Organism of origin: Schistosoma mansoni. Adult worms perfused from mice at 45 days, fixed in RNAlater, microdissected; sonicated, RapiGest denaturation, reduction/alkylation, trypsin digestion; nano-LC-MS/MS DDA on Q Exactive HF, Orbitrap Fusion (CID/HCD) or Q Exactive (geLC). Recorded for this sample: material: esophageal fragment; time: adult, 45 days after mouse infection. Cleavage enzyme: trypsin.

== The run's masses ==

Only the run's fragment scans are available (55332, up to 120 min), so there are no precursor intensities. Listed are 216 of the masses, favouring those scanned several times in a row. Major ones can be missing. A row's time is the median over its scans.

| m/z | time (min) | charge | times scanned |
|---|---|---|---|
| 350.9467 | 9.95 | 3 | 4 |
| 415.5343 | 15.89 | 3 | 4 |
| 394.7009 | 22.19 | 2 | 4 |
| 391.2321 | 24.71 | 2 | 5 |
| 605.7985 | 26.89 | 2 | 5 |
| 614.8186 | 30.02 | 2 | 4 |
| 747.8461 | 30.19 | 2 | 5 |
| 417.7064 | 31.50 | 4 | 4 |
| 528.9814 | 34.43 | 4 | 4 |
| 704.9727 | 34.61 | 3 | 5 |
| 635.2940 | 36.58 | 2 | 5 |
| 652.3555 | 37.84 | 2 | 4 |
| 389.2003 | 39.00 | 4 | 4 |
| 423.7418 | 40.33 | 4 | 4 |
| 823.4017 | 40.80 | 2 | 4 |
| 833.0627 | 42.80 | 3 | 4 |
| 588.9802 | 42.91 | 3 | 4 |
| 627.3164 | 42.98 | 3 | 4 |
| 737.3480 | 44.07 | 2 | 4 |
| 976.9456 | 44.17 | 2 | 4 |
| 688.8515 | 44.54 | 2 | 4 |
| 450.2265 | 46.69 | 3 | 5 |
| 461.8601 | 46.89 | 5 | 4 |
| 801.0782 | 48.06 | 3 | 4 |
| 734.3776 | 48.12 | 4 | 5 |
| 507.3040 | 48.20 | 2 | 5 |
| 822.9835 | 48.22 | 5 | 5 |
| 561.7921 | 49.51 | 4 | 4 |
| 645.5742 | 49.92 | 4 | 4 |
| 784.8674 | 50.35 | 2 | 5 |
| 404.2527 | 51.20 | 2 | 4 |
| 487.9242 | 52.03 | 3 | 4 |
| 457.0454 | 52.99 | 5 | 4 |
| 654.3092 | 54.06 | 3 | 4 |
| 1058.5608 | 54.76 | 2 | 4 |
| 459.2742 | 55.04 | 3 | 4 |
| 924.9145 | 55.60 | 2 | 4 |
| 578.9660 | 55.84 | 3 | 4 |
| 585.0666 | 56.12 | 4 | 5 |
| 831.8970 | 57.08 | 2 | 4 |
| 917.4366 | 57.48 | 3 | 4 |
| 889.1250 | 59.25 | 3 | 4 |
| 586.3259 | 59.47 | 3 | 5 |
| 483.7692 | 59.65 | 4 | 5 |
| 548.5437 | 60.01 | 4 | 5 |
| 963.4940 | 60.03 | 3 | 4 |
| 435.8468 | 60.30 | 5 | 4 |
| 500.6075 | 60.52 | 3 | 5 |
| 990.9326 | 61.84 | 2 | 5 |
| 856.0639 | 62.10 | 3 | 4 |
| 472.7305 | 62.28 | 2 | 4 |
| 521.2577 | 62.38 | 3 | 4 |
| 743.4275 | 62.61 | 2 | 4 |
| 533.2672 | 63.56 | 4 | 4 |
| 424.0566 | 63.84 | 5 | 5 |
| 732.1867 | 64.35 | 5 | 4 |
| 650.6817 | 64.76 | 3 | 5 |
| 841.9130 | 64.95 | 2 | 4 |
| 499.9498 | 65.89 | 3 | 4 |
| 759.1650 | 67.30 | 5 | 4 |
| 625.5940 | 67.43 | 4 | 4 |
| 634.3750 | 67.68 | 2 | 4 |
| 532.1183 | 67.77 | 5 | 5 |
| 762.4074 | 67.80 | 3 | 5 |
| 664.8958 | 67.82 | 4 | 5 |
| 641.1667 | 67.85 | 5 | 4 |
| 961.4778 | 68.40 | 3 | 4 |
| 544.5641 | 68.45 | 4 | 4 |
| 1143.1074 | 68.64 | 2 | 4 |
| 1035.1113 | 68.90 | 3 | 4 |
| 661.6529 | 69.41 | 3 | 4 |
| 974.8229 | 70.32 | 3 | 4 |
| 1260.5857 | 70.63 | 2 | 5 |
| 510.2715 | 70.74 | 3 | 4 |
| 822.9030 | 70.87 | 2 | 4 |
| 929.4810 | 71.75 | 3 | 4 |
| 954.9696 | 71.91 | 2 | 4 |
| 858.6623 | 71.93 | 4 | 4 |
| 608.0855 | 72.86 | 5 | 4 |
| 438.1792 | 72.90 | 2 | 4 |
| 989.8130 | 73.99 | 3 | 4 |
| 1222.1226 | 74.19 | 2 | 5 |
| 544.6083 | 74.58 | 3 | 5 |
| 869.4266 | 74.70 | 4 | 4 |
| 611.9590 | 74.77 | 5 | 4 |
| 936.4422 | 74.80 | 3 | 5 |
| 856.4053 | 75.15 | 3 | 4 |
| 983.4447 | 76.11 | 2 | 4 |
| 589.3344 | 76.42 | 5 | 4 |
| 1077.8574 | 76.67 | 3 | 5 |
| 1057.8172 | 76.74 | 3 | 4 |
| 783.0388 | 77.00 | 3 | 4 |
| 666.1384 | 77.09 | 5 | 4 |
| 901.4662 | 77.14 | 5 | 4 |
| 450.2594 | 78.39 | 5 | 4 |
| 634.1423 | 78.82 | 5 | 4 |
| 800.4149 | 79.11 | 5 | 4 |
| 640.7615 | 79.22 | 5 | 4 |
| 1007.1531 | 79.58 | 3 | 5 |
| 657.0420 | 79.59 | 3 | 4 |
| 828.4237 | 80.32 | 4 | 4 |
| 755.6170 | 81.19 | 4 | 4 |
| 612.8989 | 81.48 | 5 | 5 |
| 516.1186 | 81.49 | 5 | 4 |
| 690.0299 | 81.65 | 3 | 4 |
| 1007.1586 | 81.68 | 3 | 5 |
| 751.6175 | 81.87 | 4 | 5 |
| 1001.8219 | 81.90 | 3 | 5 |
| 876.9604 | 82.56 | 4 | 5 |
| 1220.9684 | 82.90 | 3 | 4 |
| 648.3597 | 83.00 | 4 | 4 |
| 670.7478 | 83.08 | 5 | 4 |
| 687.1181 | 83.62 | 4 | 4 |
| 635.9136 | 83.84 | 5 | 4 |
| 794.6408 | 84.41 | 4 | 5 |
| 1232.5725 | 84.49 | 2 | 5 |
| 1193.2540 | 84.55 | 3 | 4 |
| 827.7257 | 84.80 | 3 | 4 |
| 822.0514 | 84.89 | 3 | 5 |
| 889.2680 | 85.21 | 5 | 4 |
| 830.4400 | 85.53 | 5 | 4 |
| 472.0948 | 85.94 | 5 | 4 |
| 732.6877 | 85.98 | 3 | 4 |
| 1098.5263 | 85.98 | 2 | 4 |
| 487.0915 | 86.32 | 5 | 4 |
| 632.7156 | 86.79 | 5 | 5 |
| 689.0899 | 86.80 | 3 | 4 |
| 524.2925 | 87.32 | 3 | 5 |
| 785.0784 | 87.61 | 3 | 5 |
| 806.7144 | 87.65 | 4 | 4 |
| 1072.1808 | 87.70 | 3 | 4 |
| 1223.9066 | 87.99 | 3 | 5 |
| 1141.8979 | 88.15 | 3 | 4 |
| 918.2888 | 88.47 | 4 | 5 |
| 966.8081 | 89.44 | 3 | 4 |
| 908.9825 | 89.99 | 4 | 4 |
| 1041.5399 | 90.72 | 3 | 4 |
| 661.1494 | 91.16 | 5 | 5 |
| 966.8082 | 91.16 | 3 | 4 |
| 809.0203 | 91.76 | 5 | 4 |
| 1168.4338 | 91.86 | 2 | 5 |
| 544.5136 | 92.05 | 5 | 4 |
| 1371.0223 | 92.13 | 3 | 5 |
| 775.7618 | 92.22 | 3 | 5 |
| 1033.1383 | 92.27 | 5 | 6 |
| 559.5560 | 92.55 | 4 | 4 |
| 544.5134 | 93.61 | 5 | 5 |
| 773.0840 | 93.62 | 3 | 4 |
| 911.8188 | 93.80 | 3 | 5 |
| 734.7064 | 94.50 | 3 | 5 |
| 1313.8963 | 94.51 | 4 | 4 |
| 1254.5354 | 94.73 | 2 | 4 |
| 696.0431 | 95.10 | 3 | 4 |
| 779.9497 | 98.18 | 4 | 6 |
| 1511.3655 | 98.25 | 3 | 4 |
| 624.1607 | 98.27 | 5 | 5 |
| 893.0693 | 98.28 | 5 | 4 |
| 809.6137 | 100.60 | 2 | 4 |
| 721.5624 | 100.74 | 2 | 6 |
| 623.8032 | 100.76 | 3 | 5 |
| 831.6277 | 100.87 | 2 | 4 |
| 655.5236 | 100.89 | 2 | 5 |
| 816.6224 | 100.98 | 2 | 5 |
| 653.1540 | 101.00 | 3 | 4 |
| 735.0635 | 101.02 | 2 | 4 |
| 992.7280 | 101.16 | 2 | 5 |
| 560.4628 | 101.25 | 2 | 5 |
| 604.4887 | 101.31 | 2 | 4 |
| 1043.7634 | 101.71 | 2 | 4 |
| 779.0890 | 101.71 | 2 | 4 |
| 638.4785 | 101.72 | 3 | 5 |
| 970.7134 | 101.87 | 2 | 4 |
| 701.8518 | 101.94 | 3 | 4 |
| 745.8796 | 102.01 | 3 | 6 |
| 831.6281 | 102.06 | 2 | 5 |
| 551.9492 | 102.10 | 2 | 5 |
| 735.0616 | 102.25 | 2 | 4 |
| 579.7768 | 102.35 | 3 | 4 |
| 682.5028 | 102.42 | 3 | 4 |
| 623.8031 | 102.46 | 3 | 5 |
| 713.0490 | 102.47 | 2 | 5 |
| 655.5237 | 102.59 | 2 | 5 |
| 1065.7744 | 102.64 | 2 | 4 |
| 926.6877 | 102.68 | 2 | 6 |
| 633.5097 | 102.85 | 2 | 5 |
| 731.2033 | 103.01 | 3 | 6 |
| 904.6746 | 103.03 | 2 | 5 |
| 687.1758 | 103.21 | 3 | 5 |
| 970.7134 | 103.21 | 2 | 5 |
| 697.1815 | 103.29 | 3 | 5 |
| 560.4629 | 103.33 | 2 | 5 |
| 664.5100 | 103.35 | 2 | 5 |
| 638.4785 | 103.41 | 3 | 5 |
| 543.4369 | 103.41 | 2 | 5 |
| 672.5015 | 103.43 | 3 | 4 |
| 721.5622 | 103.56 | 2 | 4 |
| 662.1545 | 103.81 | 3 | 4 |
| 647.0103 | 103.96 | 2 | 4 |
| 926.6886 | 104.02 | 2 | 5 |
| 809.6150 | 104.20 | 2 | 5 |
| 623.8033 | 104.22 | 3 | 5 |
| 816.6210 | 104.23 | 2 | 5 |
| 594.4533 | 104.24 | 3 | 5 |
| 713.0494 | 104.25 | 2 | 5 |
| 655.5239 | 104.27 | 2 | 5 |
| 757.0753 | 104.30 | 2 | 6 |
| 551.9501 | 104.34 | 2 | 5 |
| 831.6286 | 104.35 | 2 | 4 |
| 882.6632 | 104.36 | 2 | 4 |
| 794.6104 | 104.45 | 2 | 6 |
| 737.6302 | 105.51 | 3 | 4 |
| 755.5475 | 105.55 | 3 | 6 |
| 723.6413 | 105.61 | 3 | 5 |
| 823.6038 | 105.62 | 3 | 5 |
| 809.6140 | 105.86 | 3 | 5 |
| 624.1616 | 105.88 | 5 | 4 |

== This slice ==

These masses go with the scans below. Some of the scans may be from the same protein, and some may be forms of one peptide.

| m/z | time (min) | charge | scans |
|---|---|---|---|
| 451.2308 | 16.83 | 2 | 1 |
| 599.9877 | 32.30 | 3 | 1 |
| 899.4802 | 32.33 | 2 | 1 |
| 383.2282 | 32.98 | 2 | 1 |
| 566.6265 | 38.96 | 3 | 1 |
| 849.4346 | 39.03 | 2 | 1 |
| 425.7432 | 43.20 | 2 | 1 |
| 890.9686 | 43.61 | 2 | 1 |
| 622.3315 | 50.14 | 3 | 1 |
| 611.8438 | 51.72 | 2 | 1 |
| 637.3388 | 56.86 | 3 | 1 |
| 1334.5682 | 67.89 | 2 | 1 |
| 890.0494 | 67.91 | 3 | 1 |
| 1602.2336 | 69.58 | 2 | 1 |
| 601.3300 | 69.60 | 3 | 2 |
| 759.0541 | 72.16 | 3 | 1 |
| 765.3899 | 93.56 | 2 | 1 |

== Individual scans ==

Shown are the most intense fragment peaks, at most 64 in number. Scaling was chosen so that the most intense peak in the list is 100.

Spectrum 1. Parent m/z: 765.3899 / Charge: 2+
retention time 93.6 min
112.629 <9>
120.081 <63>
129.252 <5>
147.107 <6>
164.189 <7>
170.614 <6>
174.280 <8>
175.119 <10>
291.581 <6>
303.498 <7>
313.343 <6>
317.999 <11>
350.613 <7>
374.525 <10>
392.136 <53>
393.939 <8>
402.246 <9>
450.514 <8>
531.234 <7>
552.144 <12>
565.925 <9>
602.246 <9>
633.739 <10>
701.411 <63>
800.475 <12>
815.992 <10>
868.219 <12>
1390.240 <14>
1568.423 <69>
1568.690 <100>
Possible sequences: {"[-17.0265]-QDLFDQVWINLR": "high"}
Annotation: 175.12 -> y1, 402.25 -> y3, 701.41 -> y5, 800.48 -> y6, 602.25 -> b5, 120.08 -> imm. F

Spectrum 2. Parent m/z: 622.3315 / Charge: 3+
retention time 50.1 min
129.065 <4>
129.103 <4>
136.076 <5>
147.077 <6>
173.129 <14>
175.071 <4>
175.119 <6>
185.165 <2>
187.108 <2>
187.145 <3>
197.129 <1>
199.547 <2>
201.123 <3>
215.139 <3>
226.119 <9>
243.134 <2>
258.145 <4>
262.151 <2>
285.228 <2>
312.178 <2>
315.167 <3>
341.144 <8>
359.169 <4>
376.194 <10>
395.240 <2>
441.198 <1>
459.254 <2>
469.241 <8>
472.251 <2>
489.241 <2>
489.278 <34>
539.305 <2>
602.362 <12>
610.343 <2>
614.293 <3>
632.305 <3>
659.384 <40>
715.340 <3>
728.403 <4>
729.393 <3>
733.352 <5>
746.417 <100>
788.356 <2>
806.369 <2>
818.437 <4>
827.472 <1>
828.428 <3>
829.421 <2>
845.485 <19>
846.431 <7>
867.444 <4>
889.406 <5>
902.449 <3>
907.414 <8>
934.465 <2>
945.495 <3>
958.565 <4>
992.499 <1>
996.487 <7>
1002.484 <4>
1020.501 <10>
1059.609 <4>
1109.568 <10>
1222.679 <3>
Possible sequences: {"SSPQDKYTLVSGIINSR": "very high"}
Annotation: 175.12 -> y1, 262.15 -> y2, 376.19 -> y3, 489.28 -> y4, 602.36 -> y5, 659.38 -> y6, 746.42 -> y7, 845.49 -> y8, 958.57 -> y9, 1059.61 -> y10, 1222.68 -> y11, 175.07 -> b2, 806.37 -> b7, 907.41 -> b8, 1020.50 -> b9, 359.17 -> y3-NH3, 472.25 -> y4-NH3, 728.40 -> y7-H2O, 729.39 -> y7-NH3, 827.47 -> y8-H2O, 788.36 -> b7-H2O, 889.41 -> b8-H2O, 1002.48 -> b9-H2O, 147.08 -> a2, 992.50 -> a9, 187.11 -> internal VS, 187.15 -> internal TL-CO, 197.13 -> internal TL-H2O, 215.14 -> internal TL, 226.12 -> internal PQ, 258.15 -> internal SGI, 315.17 -> internal INS, 341.14 -> internal PQD, 469.24 -> internal PQDK, 632.31 -> internal PQDKY, 733.35 -> internal PQDKYT, 136.08 -> imm. Y
Further peaks fit a co-eluting peptide: TVELDTVLEEQAVQHR/3 at m/z 622.99, with 201.12 -> b2, 312.18 -> y2, 539.31 -> y4, 610.34 -> y5, 867.44 -> y7, 996.49 -> y8, 1109.57 -> y9

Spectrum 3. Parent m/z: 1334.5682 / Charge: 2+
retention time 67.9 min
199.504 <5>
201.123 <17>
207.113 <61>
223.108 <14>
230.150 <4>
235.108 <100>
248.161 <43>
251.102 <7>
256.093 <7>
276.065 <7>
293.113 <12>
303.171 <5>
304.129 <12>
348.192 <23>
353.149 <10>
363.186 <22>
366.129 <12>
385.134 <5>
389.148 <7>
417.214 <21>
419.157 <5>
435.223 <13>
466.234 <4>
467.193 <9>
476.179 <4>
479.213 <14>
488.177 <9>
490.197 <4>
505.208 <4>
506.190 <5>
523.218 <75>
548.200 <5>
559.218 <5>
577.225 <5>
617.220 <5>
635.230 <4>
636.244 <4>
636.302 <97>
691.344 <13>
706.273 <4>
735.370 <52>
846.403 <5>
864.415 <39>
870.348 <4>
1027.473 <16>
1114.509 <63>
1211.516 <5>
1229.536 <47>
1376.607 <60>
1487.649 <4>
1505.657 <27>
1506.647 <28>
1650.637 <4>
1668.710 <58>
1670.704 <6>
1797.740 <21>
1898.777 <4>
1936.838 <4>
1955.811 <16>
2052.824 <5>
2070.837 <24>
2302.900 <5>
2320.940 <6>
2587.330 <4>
Possible sequences: {"AYISYDGTEYEFDSYEVLC[+57.0215]DTK": "very high"}
Annotation: 248.16 -> y2, 363.19 -> y3, 523.22 -> y4, 636.30 -> y5, 735.37 -> y6, 864.42 -> y7, 1027.47 -> y8, 1114.51 -> y9, 1229.54 -> y10, 1376.61 -> y11, 1505.66 -> y12, 1668.71 -> y13, 1797.74 -> y14, 1955.81 -> y16, 2070.84 -> y17, 2320.94 -> y19, 235.11 -> b2, 348.19 -> b3, 435.22 -> b4, 230.15 -> y2-H2O, 505.21 -> y4-H2O, 506.19 -> y4-NH3, 846.40 -> y7-H2O, 1211.52 -> y10-H2O, 2052.82 -> y17-H2O, 417.21 -> b4-H2O, 207.11 -> a2, 201.12 -> internal IS, 223.11 -> internal SY-CO, 251.10 -> internal SY, 276.07 -> internal C[+57.0215]D, 293.11 -> internal EY, 366.13 -> internal SYD, 389.15 -> internal LC[+57.0215]D, 479.21 -> internal ISYD, 490.20 -> internal LC[+57.0215]DT

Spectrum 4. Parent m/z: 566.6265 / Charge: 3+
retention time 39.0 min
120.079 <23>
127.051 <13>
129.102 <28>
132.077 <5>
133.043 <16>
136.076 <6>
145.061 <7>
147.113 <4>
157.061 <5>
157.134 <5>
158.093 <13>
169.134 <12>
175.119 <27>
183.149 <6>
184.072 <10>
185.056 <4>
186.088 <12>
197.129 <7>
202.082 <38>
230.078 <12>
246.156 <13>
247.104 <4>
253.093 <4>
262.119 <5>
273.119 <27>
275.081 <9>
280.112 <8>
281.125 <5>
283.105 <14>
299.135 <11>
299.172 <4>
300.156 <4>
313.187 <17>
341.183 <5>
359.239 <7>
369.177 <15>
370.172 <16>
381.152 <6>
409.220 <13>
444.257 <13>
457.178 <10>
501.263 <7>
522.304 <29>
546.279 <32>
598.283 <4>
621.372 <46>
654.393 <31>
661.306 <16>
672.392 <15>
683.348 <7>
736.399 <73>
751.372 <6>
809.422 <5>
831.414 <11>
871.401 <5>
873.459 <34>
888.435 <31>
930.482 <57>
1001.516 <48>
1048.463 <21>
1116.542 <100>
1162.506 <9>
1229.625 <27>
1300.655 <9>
Possible sequences: {"VPSNAIDAGHDVYIAR": "very high"}
Annotation: 175.12 -> y1, 246.16 -> y2, 359.24 -> y3, 522.30 -> y4, 621.37 -> y5, 736.40 -> y6, 873.46 -> y7, 930.48 -> y8, 1001.52 -> y9, 501.26 -> y9++, 1116.54 -> y10, 1229.63 -> y11, 1300.66 -> y12, 751.37 -> y14++, 197.13 -> b2, 158.09 -> y1-NH3, 661.31 -> b13-H2O++, 169.13 -> a2, 184.07 -> internal SN-H2O, 186.09 -> internal NA, 202.08 -> internal SN, 253.09 -> internal HD, 273.12 -> internal SNA, 281.13 -> internal PSN-H2O, 299.14 -> internal PSN, 299.17 -> internal NAI, 300.16 -> internal AID, 370.17 -> internal PSNA, 381.15 -> internal DAGH, 598.28 -> internal PSNAID, 136.08 -> imm. Y

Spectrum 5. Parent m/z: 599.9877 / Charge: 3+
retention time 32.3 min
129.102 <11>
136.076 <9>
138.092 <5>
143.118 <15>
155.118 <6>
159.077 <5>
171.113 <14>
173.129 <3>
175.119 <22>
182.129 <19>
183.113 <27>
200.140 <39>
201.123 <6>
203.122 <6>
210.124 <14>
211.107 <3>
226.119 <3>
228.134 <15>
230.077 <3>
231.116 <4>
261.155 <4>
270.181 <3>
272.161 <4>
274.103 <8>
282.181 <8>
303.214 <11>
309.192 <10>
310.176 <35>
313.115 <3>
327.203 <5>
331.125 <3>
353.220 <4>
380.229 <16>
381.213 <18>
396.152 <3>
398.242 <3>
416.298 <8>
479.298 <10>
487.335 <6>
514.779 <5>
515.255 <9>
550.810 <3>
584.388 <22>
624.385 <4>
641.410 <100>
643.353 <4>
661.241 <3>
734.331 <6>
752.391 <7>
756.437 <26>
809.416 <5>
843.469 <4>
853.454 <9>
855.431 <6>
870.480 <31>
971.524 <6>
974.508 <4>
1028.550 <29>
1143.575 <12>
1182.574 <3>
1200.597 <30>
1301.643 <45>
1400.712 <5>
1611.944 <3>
Possible sequences: {"QVVAVTGDGTNDGPALKR": "very high"}
Annotation: 175.12 -> y1, 303.21 -> y2, 416.30 -> y3, 487.34 -> y4, 584.39 -> y5, 641.41 -> y6, 756.44 -> y7, 870.48 -> y8, 971.52 -> y9, 1028.55 -> y10, 514.78 -> y10++, 1143.58 -> y11, 1200.60 -> y12, 1301.64 -> y13, 1400.71 -> y14, 228.13 -> b2, 327.20 -> b3, 398.24 -> b4, 624.39 -> y6-NH3, 853.45 -> y8-NH3, 210.12 -> b2-H2O, 211.11 -> b2-NH3, 309.19 -> b3-H2O, 310.18 -> b3-NH3, 380.23 -> b4-H2O, 381.21 -> b4-NH3, 479.30 -> b5-H2O, 752.39 -> b8-H2O, 809.42 -> b9-H2O, 200.14 -> a2, 143.12 -> internal VA-CO, 159.08 -> internal TG, 171.11 -> internal VA, 173.13 -> internal VT-CO, 183.11 -> internal VT-H2O, 201.12 -> internal VT, 226.12 -> internal GPA, 230.08 -> internal ND, 270.18 -> internal VVA, 272.16 -> internal AVT, 274.10 -> internal TGD, 282.18 -> internal PAL, 313.12 -> internal TND-H2O, 331.13 -> internal TND
Further peaks fit a co-eluting peptide: KGEQINGVMSIKPNER/3 at m/z 600.65, with 515.26 -> y4, 643.35 -> y5, 843.47 -> y7, 974.51 -> y8

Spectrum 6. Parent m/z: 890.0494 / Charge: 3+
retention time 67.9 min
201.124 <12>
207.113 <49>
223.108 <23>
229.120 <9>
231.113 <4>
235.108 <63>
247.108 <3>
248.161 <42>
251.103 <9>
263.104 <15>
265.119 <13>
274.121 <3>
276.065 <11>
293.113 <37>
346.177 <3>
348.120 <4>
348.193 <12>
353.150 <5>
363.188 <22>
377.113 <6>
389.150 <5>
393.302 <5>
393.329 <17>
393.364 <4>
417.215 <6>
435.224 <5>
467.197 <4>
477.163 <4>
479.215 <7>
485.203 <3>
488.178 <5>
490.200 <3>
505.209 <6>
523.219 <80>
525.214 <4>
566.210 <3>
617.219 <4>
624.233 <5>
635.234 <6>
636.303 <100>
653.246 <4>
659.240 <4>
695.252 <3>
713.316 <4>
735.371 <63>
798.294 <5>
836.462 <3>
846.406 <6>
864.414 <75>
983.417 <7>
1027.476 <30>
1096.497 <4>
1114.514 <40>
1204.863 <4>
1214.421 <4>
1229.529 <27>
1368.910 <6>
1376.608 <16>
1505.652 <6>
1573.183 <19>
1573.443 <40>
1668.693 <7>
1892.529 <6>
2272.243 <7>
The same neutral mass as scan 3, at another charge and at about the same time. The peaks in common include that scan's y5, y6, y7, y8, y9, y10, y11 and y12.
Possible sequences: {"AYISYDGTEYEFDSYEVLC[+57.0215]DTK": "very high"}
Annotation: 248.16 -> y2, 363.19 -> y3, 523.22 -> y4, 636.30 -> y5, 735.37 -> y6, 864.41 -> y7, 1027.48 -> y8, 1114.51 -> y9, 1229.53 -> y10, 1376.61 -> y11, 1505.65 -> y12, 235.11 -> b2, 348.19 -> b3, 435.22 -> b4, 713.32 -> b6, 505.21 -> y4-H2O, 846.41 -> y7-H2O, 1096.50 -> y9-H2O, 417.22 -> b4-H2O, 207.11 -> a2, 201.12 -> internal IS, 223.11 -> internal SY-CO, 229.12 -> internal EV, 251.10 -> internal SY, 263.10 -> internal FD, 265.12 -> internal EY-CO, 274.12 -> internal LC[+57.0215], 276.07 -> internal C[+57.0215]D, 293.11 -> internal EY, 377.11 -> internal C[+57.0215]DT, 389.15 -> internal LC[+57.0215]D, 479.22 -> internal ISYD, 490.20 -> internal LC[+57.0215]DT

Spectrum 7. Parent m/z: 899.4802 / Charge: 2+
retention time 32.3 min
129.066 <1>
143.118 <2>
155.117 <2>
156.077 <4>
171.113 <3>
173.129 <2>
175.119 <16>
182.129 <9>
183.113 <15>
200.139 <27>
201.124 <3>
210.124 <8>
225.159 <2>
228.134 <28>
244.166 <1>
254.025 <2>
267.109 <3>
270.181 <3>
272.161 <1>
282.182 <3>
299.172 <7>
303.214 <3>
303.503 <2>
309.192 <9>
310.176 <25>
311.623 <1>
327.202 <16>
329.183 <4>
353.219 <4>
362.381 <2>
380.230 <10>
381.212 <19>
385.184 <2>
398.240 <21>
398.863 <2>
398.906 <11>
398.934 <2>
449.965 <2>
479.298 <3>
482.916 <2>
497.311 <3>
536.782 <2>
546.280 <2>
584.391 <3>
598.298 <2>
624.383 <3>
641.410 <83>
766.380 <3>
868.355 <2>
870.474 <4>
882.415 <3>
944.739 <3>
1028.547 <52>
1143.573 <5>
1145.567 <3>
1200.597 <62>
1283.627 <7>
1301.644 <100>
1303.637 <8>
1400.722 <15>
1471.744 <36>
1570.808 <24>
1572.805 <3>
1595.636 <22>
Same neutral mass as scan 5, in a different charge state and at about the same time. The peaks in common include that scan's y5, y6, y8, y10, y11, y12, y13 and y14.
Possible sequences: {"QVVAVTGDGTNDGPALKR": "very high"}
Annotation: 175.12 -> y1, 303.21 -> y2, 584.39 -> y5, 641.41 -> y6, 870.47 -> y8, 1028.55 -> y10, 1143.57 -> y11, 1200.60 -> y12, 1301.64 -> y13, 1400.72 -> y14, 1471.74 -> y15, 1570.81 -> y16, 228.13 -> b2, 327.20 -> b3, 398.24 -> b4, 497.31 -> b5, 624.38 -> y6-NH3, 1283.63 -> y13-H2O, 210.12 -> b2-H2O, 309.19 -> b3-H2O, 310.18 -> b3-NH3, 380.23 -> b4-H2O, 381.21 -> b4-NH3, 479.30 -> b5-H2O, 200.14 -> a2, 143.12 -> internal VA-CO, 171.11 -> internal VA, 173.13 -> internal VT-CO, 183.11 -> internal VT-H2O, 201.12 -> internal VT, 270.18 -> internal VVA, 272.16 -> internal AVT, 282.18 -> internal PAL, 329.18 -> internal AVTG

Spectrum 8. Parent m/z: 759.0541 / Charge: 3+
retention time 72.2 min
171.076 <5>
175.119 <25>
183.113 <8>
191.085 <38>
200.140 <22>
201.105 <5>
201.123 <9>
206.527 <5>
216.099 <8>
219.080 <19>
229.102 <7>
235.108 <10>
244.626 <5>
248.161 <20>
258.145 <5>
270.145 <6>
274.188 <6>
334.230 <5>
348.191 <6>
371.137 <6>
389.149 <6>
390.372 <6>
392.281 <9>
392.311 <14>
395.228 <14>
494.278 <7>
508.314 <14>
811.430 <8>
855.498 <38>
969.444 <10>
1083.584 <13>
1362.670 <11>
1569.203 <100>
Possible sequences: {"SMSTVIKESDNPMSFLLFTK": "high"}
Annotation: 248.16 -> y2, 395.23 -> y3, 508.31 -> y4, 855.50 -> y7, 1083.58 -> y9, 219.08 -> b2, 389.15 -> b4-H2O, 191.09 -> a2, 348.19 -> internal SFL

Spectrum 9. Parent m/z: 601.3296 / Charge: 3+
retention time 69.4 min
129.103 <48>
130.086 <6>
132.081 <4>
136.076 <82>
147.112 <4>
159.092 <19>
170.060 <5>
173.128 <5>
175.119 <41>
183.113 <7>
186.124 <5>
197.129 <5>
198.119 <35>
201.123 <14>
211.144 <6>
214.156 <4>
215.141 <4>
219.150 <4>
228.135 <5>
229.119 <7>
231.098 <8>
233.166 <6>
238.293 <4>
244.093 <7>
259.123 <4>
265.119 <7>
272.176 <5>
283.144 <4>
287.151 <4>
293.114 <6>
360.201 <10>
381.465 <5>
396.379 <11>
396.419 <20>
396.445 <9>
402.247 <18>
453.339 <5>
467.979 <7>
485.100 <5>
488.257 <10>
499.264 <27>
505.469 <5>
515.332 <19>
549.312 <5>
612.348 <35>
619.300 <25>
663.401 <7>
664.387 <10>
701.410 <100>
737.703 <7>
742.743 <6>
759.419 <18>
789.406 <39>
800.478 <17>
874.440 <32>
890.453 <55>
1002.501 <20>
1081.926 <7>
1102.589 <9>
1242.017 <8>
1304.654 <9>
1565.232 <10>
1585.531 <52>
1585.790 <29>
Compared with scan 1, this peptide measures about 272.20 Da heavier. The peaks in common include scan 1's y1, y3, y5 and y6. Moved by the same mass: scan 1's b5 to 874.44 (b7 here).
Possible sequences: {"VRQDLFDQVWINLR": "very high"}
Annotation: 175.12 -> y1, 402.25 -> y3, 515.33 -> y4, 701.41 -> y5, 800.48 -> y6, 499.26 -> b4, 612.35 -> b5, 759.42 -> b6, 874.44 -> b7, 1002.50 -> b8, 159.09 -> imm. W

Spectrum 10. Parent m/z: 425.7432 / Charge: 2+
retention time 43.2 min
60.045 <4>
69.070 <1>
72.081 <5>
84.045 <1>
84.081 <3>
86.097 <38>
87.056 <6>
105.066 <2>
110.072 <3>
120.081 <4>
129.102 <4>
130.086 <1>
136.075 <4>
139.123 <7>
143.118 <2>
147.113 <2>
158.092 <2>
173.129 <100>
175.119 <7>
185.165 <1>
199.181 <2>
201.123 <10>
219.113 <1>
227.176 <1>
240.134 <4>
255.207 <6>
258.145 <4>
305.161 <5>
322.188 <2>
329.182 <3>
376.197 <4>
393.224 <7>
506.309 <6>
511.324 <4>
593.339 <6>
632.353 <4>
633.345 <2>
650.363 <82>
Possible sequences: {"SIGSLAFR": "very high"}
Annotation: 175.12 -> y1, 322.19 -> y2, 393.22 -> y3, 506.31 -> y4, 593.34 -> y5, 650.36 -> y6, 201.12 -> b2, 258.15 -> b3, 158.09 -> y1-NH3, 305.16 -> y2-NH3, 376.20 -> y3-NH3, 632.35 -> y6-H2O, 240.13 -> b3-H2O, 60.05 -> a1, 173.13 -> a2, 219.11 -> internal AF, 329.18 -> internal GSLA, 86.10 -> imm. L/I, 120.08 -> imm. F

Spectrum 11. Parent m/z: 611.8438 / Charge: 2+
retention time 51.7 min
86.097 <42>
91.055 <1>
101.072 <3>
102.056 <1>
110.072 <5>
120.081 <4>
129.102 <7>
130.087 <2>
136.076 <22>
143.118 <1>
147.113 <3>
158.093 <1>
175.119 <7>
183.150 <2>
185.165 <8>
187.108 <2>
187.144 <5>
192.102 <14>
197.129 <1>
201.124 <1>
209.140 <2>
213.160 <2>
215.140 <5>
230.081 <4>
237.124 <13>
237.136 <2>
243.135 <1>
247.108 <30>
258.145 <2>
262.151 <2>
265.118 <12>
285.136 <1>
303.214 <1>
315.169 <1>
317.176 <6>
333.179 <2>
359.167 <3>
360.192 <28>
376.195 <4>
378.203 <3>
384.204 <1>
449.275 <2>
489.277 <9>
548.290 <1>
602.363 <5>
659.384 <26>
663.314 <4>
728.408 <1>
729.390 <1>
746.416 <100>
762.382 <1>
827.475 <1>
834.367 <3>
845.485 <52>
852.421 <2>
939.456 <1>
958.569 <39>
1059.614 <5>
Relative to scan 2, the neutral mass is about 642.30 Da lighter. Recurring here: scan 2's y3, y4, y5, y6, y7, y8, y9 and y10. Shifted by that mass: scan 2's b8 to 265.12 (b2 here), b9 to 378.20 (b3 here).
Possible sequences: {"YTLVSGIINSR": "very high"}
Annotation: 175.12 -> y1, 262.15 -> y2, 376.20 -> y3, 489.28 -> y4, 602.36 -> y5, 659.38 -> y6, 746.42 -> y7, 845.49 -> y8, 958.57 -> y9, 1059.61 -> y10, 265.12 -> b2, 378.20 -> b3, 158.09 -> y1-NH3, 359.17 -> y3-NH3, 728.41 -> y7-H2O, 729.39 -> y7-NH3, 827.48 -> y8-H2O, 247.11 -> b2-H2O, 360.19 -> b3-H2O, 237.12 -> a2, 185.17 -> internal LV-CO, 187.11 -> internal VS, 187.14 -> internal TL-CO, 197.13 -> internal TL-H2O, 213.16 -> internal LV, 215.14 -> internal TL, 258.15 -> internal SGI, 315.17 -> internal INS, 86.10 -> imm. L/I, 136.08 -> imm. Y

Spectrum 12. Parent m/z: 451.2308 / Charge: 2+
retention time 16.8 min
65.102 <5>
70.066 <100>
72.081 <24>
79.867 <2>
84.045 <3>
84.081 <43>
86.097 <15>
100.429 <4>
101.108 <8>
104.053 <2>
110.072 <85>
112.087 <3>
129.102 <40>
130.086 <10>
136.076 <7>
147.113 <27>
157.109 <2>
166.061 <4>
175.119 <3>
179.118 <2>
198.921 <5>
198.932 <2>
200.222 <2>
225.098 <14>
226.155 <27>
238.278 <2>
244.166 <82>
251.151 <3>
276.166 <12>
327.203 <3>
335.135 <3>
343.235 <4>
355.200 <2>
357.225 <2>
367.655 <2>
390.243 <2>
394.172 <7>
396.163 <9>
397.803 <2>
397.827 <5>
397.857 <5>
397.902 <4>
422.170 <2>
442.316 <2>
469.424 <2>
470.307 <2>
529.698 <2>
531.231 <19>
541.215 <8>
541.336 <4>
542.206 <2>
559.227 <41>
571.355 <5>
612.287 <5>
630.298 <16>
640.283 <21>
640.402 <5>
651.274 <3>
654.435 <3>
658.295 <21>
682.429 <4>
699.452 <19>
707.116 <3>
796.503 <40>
Possible sequences: {"HSNGYVPK": "very high"}
Annotation: 147.11 -> y1, 244.17 -> y2, 343.24 -> y3, 225.10 -> b2, 396.16 -> b4, 559.23 -> b5, 658.30 -> b6, 129.10 -> y1-H2O, 130.09 -> y1-NH3, 226.16 -> y2-H2O, 541.22 -> b5-H2O, 640.28 -> b6-H2O, 531.23 -> a5, 630.30 -> a6, 335.14 -> internal NGY, 422.17 -> internal SNGY, 70.07 -> imm. P, 72.08 -> imm. V, 84.08 -> imm. K-NH3, 101.11 -> imm. K, 110.07 -> imm. H, 136.08 -> imm. Y

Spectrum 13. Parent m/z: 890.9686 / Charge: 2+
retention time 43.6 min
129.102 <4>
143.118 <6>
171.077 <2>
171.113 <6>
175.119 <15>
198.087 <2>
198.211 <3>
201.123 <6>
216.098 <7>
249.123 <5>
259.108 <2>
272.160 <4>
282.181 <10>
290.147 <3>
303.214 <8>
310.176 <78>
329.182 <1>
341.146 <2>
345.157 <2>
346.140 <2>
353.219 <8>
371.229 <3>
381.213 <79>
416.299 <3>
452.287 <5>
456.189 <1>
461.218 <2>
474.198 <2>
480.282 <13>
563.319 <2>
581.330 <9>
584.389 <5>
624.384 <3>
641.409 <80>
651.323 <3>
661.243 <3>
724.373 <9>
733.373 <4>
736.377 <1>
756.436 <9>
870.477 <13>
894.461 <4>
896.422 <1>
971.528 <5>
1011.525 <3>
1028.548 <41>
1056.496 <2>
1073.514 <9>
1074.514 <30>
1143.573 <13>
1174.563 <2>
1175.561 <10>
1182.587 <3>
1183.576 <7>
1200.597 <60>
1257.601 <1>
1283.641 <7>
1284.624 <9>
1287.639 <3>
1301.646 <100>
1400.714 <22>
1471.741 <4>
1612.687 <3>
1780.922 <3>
Relative to scan 5, this peptide measures about 17.02 Da lighter. Shared peaks include scan 5's y7, y8, y9, y10, y11, y12, y13 and y14. Moved by the same mass: that scan's b3 to 310.18, b4 to 381.21.
Possible sequences: {"[-17.0265]-QVVAVTGDGTNDGPALKR": "very high"}
Annotation: 175.12 -> y1, 303.21 -> y2, 416.30 -> y3, 584.39 -> y5, 641.41 -> y6, 756.44 -> y7, 870.48 -> y8, 971.53 -> y9, 1028.55 -> y10, 1143.57 -> y11, 1200.60 -> y12, 1301.65 -> y13, 651.32 -> y13++, 1400.71 -> y14, 1471.74 -> y15, 736.38 -> y15++, 310.18 -> b3, 381.21 -> b4, 480.28 -> b5, 581.33 -> b6, 624.38 -> y6-NH3, 1011.53 -> y10-NH3, 1182.59 -> y12-H2O, 1183.58 -> y12-NH3, 1283.64 -> y13-H2O, 1284.62 -> y13-NH3, 563.32 -> b6-H2O, 282.18 -> a3, 353.22 -> a4, 452.29 -> a5, 1780.92 -> precursor, 143.12 -> internal VA-CO, 171.11 -> internal VA, 198.09 -> internal TN-H2O, 201.12 -> internal VT, 216.10 -> internal TN, 272.16 -> internal AVT, 329.18 -> internal AVTG, 341.15 -> internal DGPA, 371.23 -> internal VAVT
Further peaks fit a co-eluting peptide: EFSQLTPNESEEQLK/2 at m/z 889.93, with 733.37 -> y6, 1073.51 -> y9, 1174.56 -> y10, 1287.64 -> y11

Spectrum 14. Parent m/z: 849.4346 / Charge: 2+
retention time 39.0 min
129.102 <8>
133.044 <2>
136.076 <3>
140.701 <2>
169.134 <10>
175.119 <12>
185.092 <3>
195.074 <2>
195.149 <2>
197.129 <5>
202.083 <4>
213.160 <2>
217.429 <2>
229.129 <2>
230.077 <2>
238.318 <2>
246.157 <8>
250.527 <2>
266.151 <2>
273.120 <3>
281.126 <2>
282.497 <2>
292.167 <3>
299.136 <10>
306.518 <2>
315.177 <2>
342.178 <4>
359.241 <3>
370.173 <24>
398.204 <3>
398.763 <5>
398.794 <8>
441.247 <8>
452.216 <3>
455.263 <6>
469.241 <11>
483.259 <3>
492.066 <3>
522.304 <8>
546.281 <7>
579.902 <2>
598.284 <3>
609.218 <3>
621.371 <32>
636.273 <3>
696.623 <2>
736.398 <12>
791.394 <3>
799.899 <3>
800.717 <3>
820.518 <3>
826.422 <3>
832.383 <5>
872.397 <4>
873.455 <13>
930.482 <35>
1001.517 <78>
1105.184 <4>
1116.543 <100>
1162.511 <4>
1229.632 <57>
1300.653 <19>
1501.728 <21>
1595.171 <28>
Same neutral mass as scan 4, in a different charge state and at about the same time. Shared peaks include that scan's y4, y5, y6, y7, y8, y9, y10 and y11.
Possible sequences: {"VPSNAIDAGHDVYIAR": "very high"}
Annotation: 175.12 -> y1, 246.16 -> y2, 359.24 -> y3, 522.30 -> y4, 621.37 -> y5, 736.40 -> y6, 873.46 -> y7, 930.48 -> y8, 1001.52 -> y9, 1116.54 -> y10, 1229.63 -> y11, 1501.73 -> y14, 799.90 -> y15++, 197.13 -> b2, 398.20 -> b4, 469.24 -> b5, 229.13 -> y2-NH3, 791.39 -> y15-NH3++, 266.15 -> b3-H2O, 452.22 -> b5-NH3, 169.13 -> a2, 441.25 -> a5, 185.09 -> internal PS, 202.08 -> internal SN, 273.12 -> internal SNA, 281.13 -> internal PSN-H2O, 299.14 -> internal PSN, 370.17 -> internal PSNA, 483.26 -> internal PSNAI, 598.28 -> internal PSNAID, 136.08 -> imm. Y

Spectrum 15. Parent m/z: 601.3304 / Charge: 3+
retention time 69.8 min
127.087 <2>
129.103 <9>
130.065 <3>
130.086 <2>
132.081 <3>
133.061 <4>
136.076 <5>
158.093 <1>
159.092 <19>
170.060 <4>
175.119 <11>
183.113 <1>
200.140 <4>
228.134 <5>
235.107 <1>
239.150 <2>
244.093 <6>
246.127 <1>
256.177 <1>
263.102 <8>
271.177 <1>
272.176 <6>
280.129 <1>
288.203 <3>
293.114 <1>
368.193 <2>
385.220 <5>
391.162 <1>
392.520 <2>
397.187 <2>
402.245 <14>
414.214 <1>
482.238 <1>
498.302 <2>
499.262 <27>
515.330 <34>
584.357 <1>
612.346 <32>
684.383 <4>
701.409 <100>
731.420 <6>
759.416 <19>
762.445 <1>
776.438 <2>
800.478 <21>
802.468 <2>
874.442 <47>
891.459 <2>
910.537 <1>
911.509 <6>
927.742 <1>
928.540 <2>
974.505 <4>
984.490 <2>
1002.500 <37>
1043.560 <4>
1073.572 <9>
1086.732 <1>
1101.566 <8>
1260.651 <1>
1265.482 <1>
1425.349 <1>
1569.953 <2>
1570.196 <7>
Same precursor as scan 9 and at about the same time. Shared peaks include scan 9's b6, b7, b8, y1, y3, y4, y5 and y6.
Possible sequences: {"VRQDLFDQVWINLR": "very high"}
Annotation: 175.12 -> y1, 288.20 -> y2, 402.25 -> y3, 515.33 -> y4, 701.41 -> y5, 800.48 -> y6, 928.54 -> y7, 1043.56 -> y8, 256.18 -> b2, 499.26 -> b4, 612.35 -> b5, 759.42 -> b6, 874.44 -> b7, 1002.50 -> b8, 1101.57 -> b9, 158.09 -> y1-NH3, 271.18 -> y2-NH3, 385.22 -> y3-NH3, 498.30 -> y4-NH3, 684.38 -> y5-NH3, 911.51 -> y7-NH3, 239.15 -> b2-NH3, 482.24 -> b4-NH3, 984.49 -> b8-H2O, 731.42 -> a6, 974.51 -> a8, 1073.57 -> a9, 200.14 -> internal QV-CO, 228.13 -> internal QV, 235.11 -> internal FD-CO, 244.09 -> internal QD, 263.10 -> internal FD, 391.16 -> internal FDQ, 414.21 -> internal QVW, 159.09 -> imm. W

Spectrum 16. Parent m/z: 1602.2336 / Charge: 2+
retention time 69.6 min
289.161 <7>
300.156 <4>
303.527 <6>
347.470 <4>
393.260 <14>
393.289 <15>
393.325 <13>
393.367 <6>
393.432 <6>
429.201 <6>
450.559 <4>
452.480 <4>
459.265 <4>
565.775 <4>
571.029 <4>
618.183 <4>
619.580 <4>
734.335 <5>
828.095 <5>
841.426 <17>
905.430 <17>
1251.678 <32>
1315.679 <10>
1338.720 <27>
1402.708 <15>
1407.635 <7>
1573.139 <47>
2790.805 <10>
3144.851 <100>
Possible sequences: {"DAIEVGEVDEEEEDEISPLSLGGANM[+15.9949]GIGGR": "low"}
Annotation: 289.16 -> y3, 459.27 -> y5, 905.43 -> y10, 1315.68 -> y14, 1402.71 -> y15, 300.16 -> b3, 429.20 -> b4, 841.43 -> y10-CH4SO, 1251.68 -> y14-CH4SO, 1338.72 -> y15-CH4SO

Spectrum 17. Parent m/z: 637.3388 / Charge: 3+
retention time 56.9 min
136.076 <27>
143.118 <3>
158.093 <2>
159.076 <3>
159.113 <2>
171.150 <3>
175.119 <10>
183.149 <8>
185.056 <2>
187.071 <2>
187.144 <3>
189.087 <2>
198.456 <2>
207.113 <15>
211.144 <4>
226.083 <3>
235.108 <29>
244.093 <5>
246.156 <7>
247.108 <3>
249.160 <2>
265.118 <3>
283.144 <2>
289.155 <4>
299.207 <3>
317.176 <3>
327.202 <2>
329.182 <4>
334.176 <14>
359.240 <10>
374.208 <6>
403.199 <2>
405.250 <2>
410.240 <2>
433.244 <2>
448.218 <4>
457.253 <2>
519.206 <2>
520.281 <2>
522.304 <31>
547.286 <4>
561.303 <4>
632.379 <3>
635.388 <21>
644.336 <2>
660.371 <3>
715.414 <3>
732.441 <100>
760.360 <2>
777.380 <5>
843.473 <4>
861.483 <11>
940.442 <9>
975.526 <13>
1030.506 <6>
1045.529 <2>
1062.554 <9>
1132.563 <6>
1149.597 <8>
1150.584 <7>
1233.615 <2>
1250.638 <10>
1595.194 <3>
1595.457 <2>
Possible sequences: {"YAVVGGITSSNEPLYIAR": "very high"}
Annotation: 175.12 -> y1, 246.16 -> y2, 359.24 -> y3, 522.30 -> y4, 635.39 -> y5, 732.44 -> y6, 861.48 -> y7, 975.53 -> y8, 1062.55 -> y9, 1149.60 -> y10, 1250.64 -> y11, 235.11 -> b2, 334.18 -> b3, 433.24 -> b4, 547.29 -> b6, 660.37 -> b7, 158.09 -> y1-NH3, 715.41 -> y6-NH3, 843.47 -> y7-H2O, 1045.53 -> y9-NH3, 1132.56 -> y10-NH3, 1233.62 -> y11-NH3, 207.11 -> a2, 405.25 -> a4, 632.38 -> a7, 183.15 -> internal PL-CO, 189.09 -> internal TS, 211.14 -> internal PL, 226.08 -> internal NE-H2O, 244.09 -> internal NE, 327.20 -> internal AVVG, 329.18 -> internal GGIT, 374.21 -> internal PLY, 136.08 -> imm. Y

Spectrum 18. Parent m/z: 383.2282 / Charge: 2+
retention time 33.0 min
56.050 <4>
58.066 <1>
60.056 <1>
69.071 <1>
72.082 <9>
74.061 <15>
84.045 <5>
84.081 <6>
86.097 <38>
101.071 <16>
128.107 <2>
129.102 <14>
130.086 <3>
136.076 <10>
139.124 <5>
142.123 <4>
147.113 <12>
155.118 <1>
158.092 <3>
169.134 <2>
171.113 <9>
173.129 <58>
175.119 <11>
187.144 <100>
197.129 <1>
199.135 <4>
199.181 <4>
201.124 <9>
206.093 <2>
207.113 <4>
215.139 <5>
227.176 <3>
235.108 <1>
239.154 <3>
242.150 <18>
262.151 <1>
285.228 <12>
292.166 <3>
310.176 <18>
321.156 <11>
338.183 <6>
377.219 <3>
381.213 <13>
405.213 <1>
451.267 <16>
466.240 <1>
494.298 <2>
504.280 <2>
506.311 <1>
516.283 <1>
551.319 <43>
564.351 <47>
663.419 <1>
Possible sequences: {"TIGIAYK": "very high"}
Annotation: 147.11 -> y1, 310.18 -> y2, 381.21 -> y3, 494.30 -> y4, 551.32 -> y5, 215.14 -> b2, 129.10 -> y1-H2O, 130.09 -> y1-NH3, 292.17 -> y2-H2O, 197.13 -> b2-H2O, 74.06 -> a1, 187.14 -> a2, 171.11 -> internal IG, 207.11 -> internal AY-CO, 235.11 -> internal AY, 242.15 -> internal GIA, 405.21 -> internal GIAY, 84.08 -> imm. K-NH3, 86.10 -> imm. L/I, 136.08 -> imm. Y

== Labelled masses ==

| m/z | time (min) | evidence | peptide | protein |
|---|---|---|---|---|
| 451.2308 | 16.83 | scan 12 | HSNGYVPK | DUF3421 domain-containing protein (G4V7P2) |
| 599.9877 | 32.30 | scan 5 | QVVAVTGDGTNDGPALKR | Calcium-transporting ATPase (A0A5K4F3X6) |
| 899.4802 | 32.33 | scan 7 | QVVAVTGDGTNDGPALKR | Calcium-transporting ATPase (A0A5K4F3X6) |
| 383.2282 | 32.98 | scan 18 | TIGIAYK | Calcium-transporting ATPase (A0A5K4F3X6) |
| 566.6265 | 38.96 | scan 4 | VPSNAIDAGHDVYIAR | DUF3421 domain-containing protein (G4V7P2) |
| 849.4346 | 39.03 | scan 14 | VPSNAIDAGHDVYIAR | DUF3421 domain-containing protein (G4V7P2) |
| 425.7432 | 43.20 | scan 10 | SIGSLAFR | Calcium-transporting ATPase (A0A5K4F3X6) |
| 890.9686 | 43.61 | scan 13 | [-17.0265]-QVVAVTGDGTNDGPALKR | Calcium-transporting ATPase (A0A5K4F3X6) |
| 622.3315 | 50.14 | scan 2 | SSPQDKYTLVSGIINSR | Calcium-transporting ATPase (A0A5K4F3X6) |
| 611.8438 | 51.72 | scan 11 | YTLVSGIINSR | Calcium-transporting ATPase (A0A5K4F3X6) |
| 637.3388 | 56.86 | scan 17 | YAVVGGITSSNEPLYIAR | DUF3421 domain-containing protein (G4V7P2) |
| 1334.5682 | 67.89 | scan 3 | AYISYDGTEYEFDSYEVLC[+57.0215]DTK | DUF3421 domain-containing protein (G4V7P2) |
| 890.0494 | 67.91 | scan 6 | AYISYDGTEYEFDSYEVLC[+57.0215]DTK | DUF3421 domain-containing protein (G4V7P2) |
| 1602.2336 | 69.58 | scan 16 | DAIEVGEVDEEEEDEISPLSLGGANM[+15.9949]GIGGR (uncertain) | Calcium-transporting ATPase (A0A5K4F3X6), if the peptide is right |
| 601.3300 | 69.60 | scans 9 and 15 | VRQDLFDQVWINLR | Calcium-transporting ATPase (A0A5K4F3X6) |
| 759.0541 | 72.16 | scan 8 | SMSTVIKESDNPMSFLLFTK | Calcium-transporting ATPase (A0A5K4F3X6) |
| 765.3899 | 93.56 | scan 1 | [-17.0265]-QDLFDQVWINLR | Calcium-transporting ATPase (A0A5K4F3X6) |

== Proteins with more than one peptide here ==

- Scans 1, 2, 5, 7, 8, 9, 10, 11, 13, 15 and 18: 8 peptides of Calcium-transporting ATPase (A0A5K4F3X6). These scans cover residues 571-590, 636-642, 751-764, 769-785, 791-808 and 1161-1168 of its 1186 residues. Scan 16 may belong here too.
- Scans 3, 4, 6, 12, 14 and 17: 4 peptides of DUF3421 domain-containing protein (G4V7P2). These scans cover residues 22-37, 56-77 and 91-116 of its 156 residues.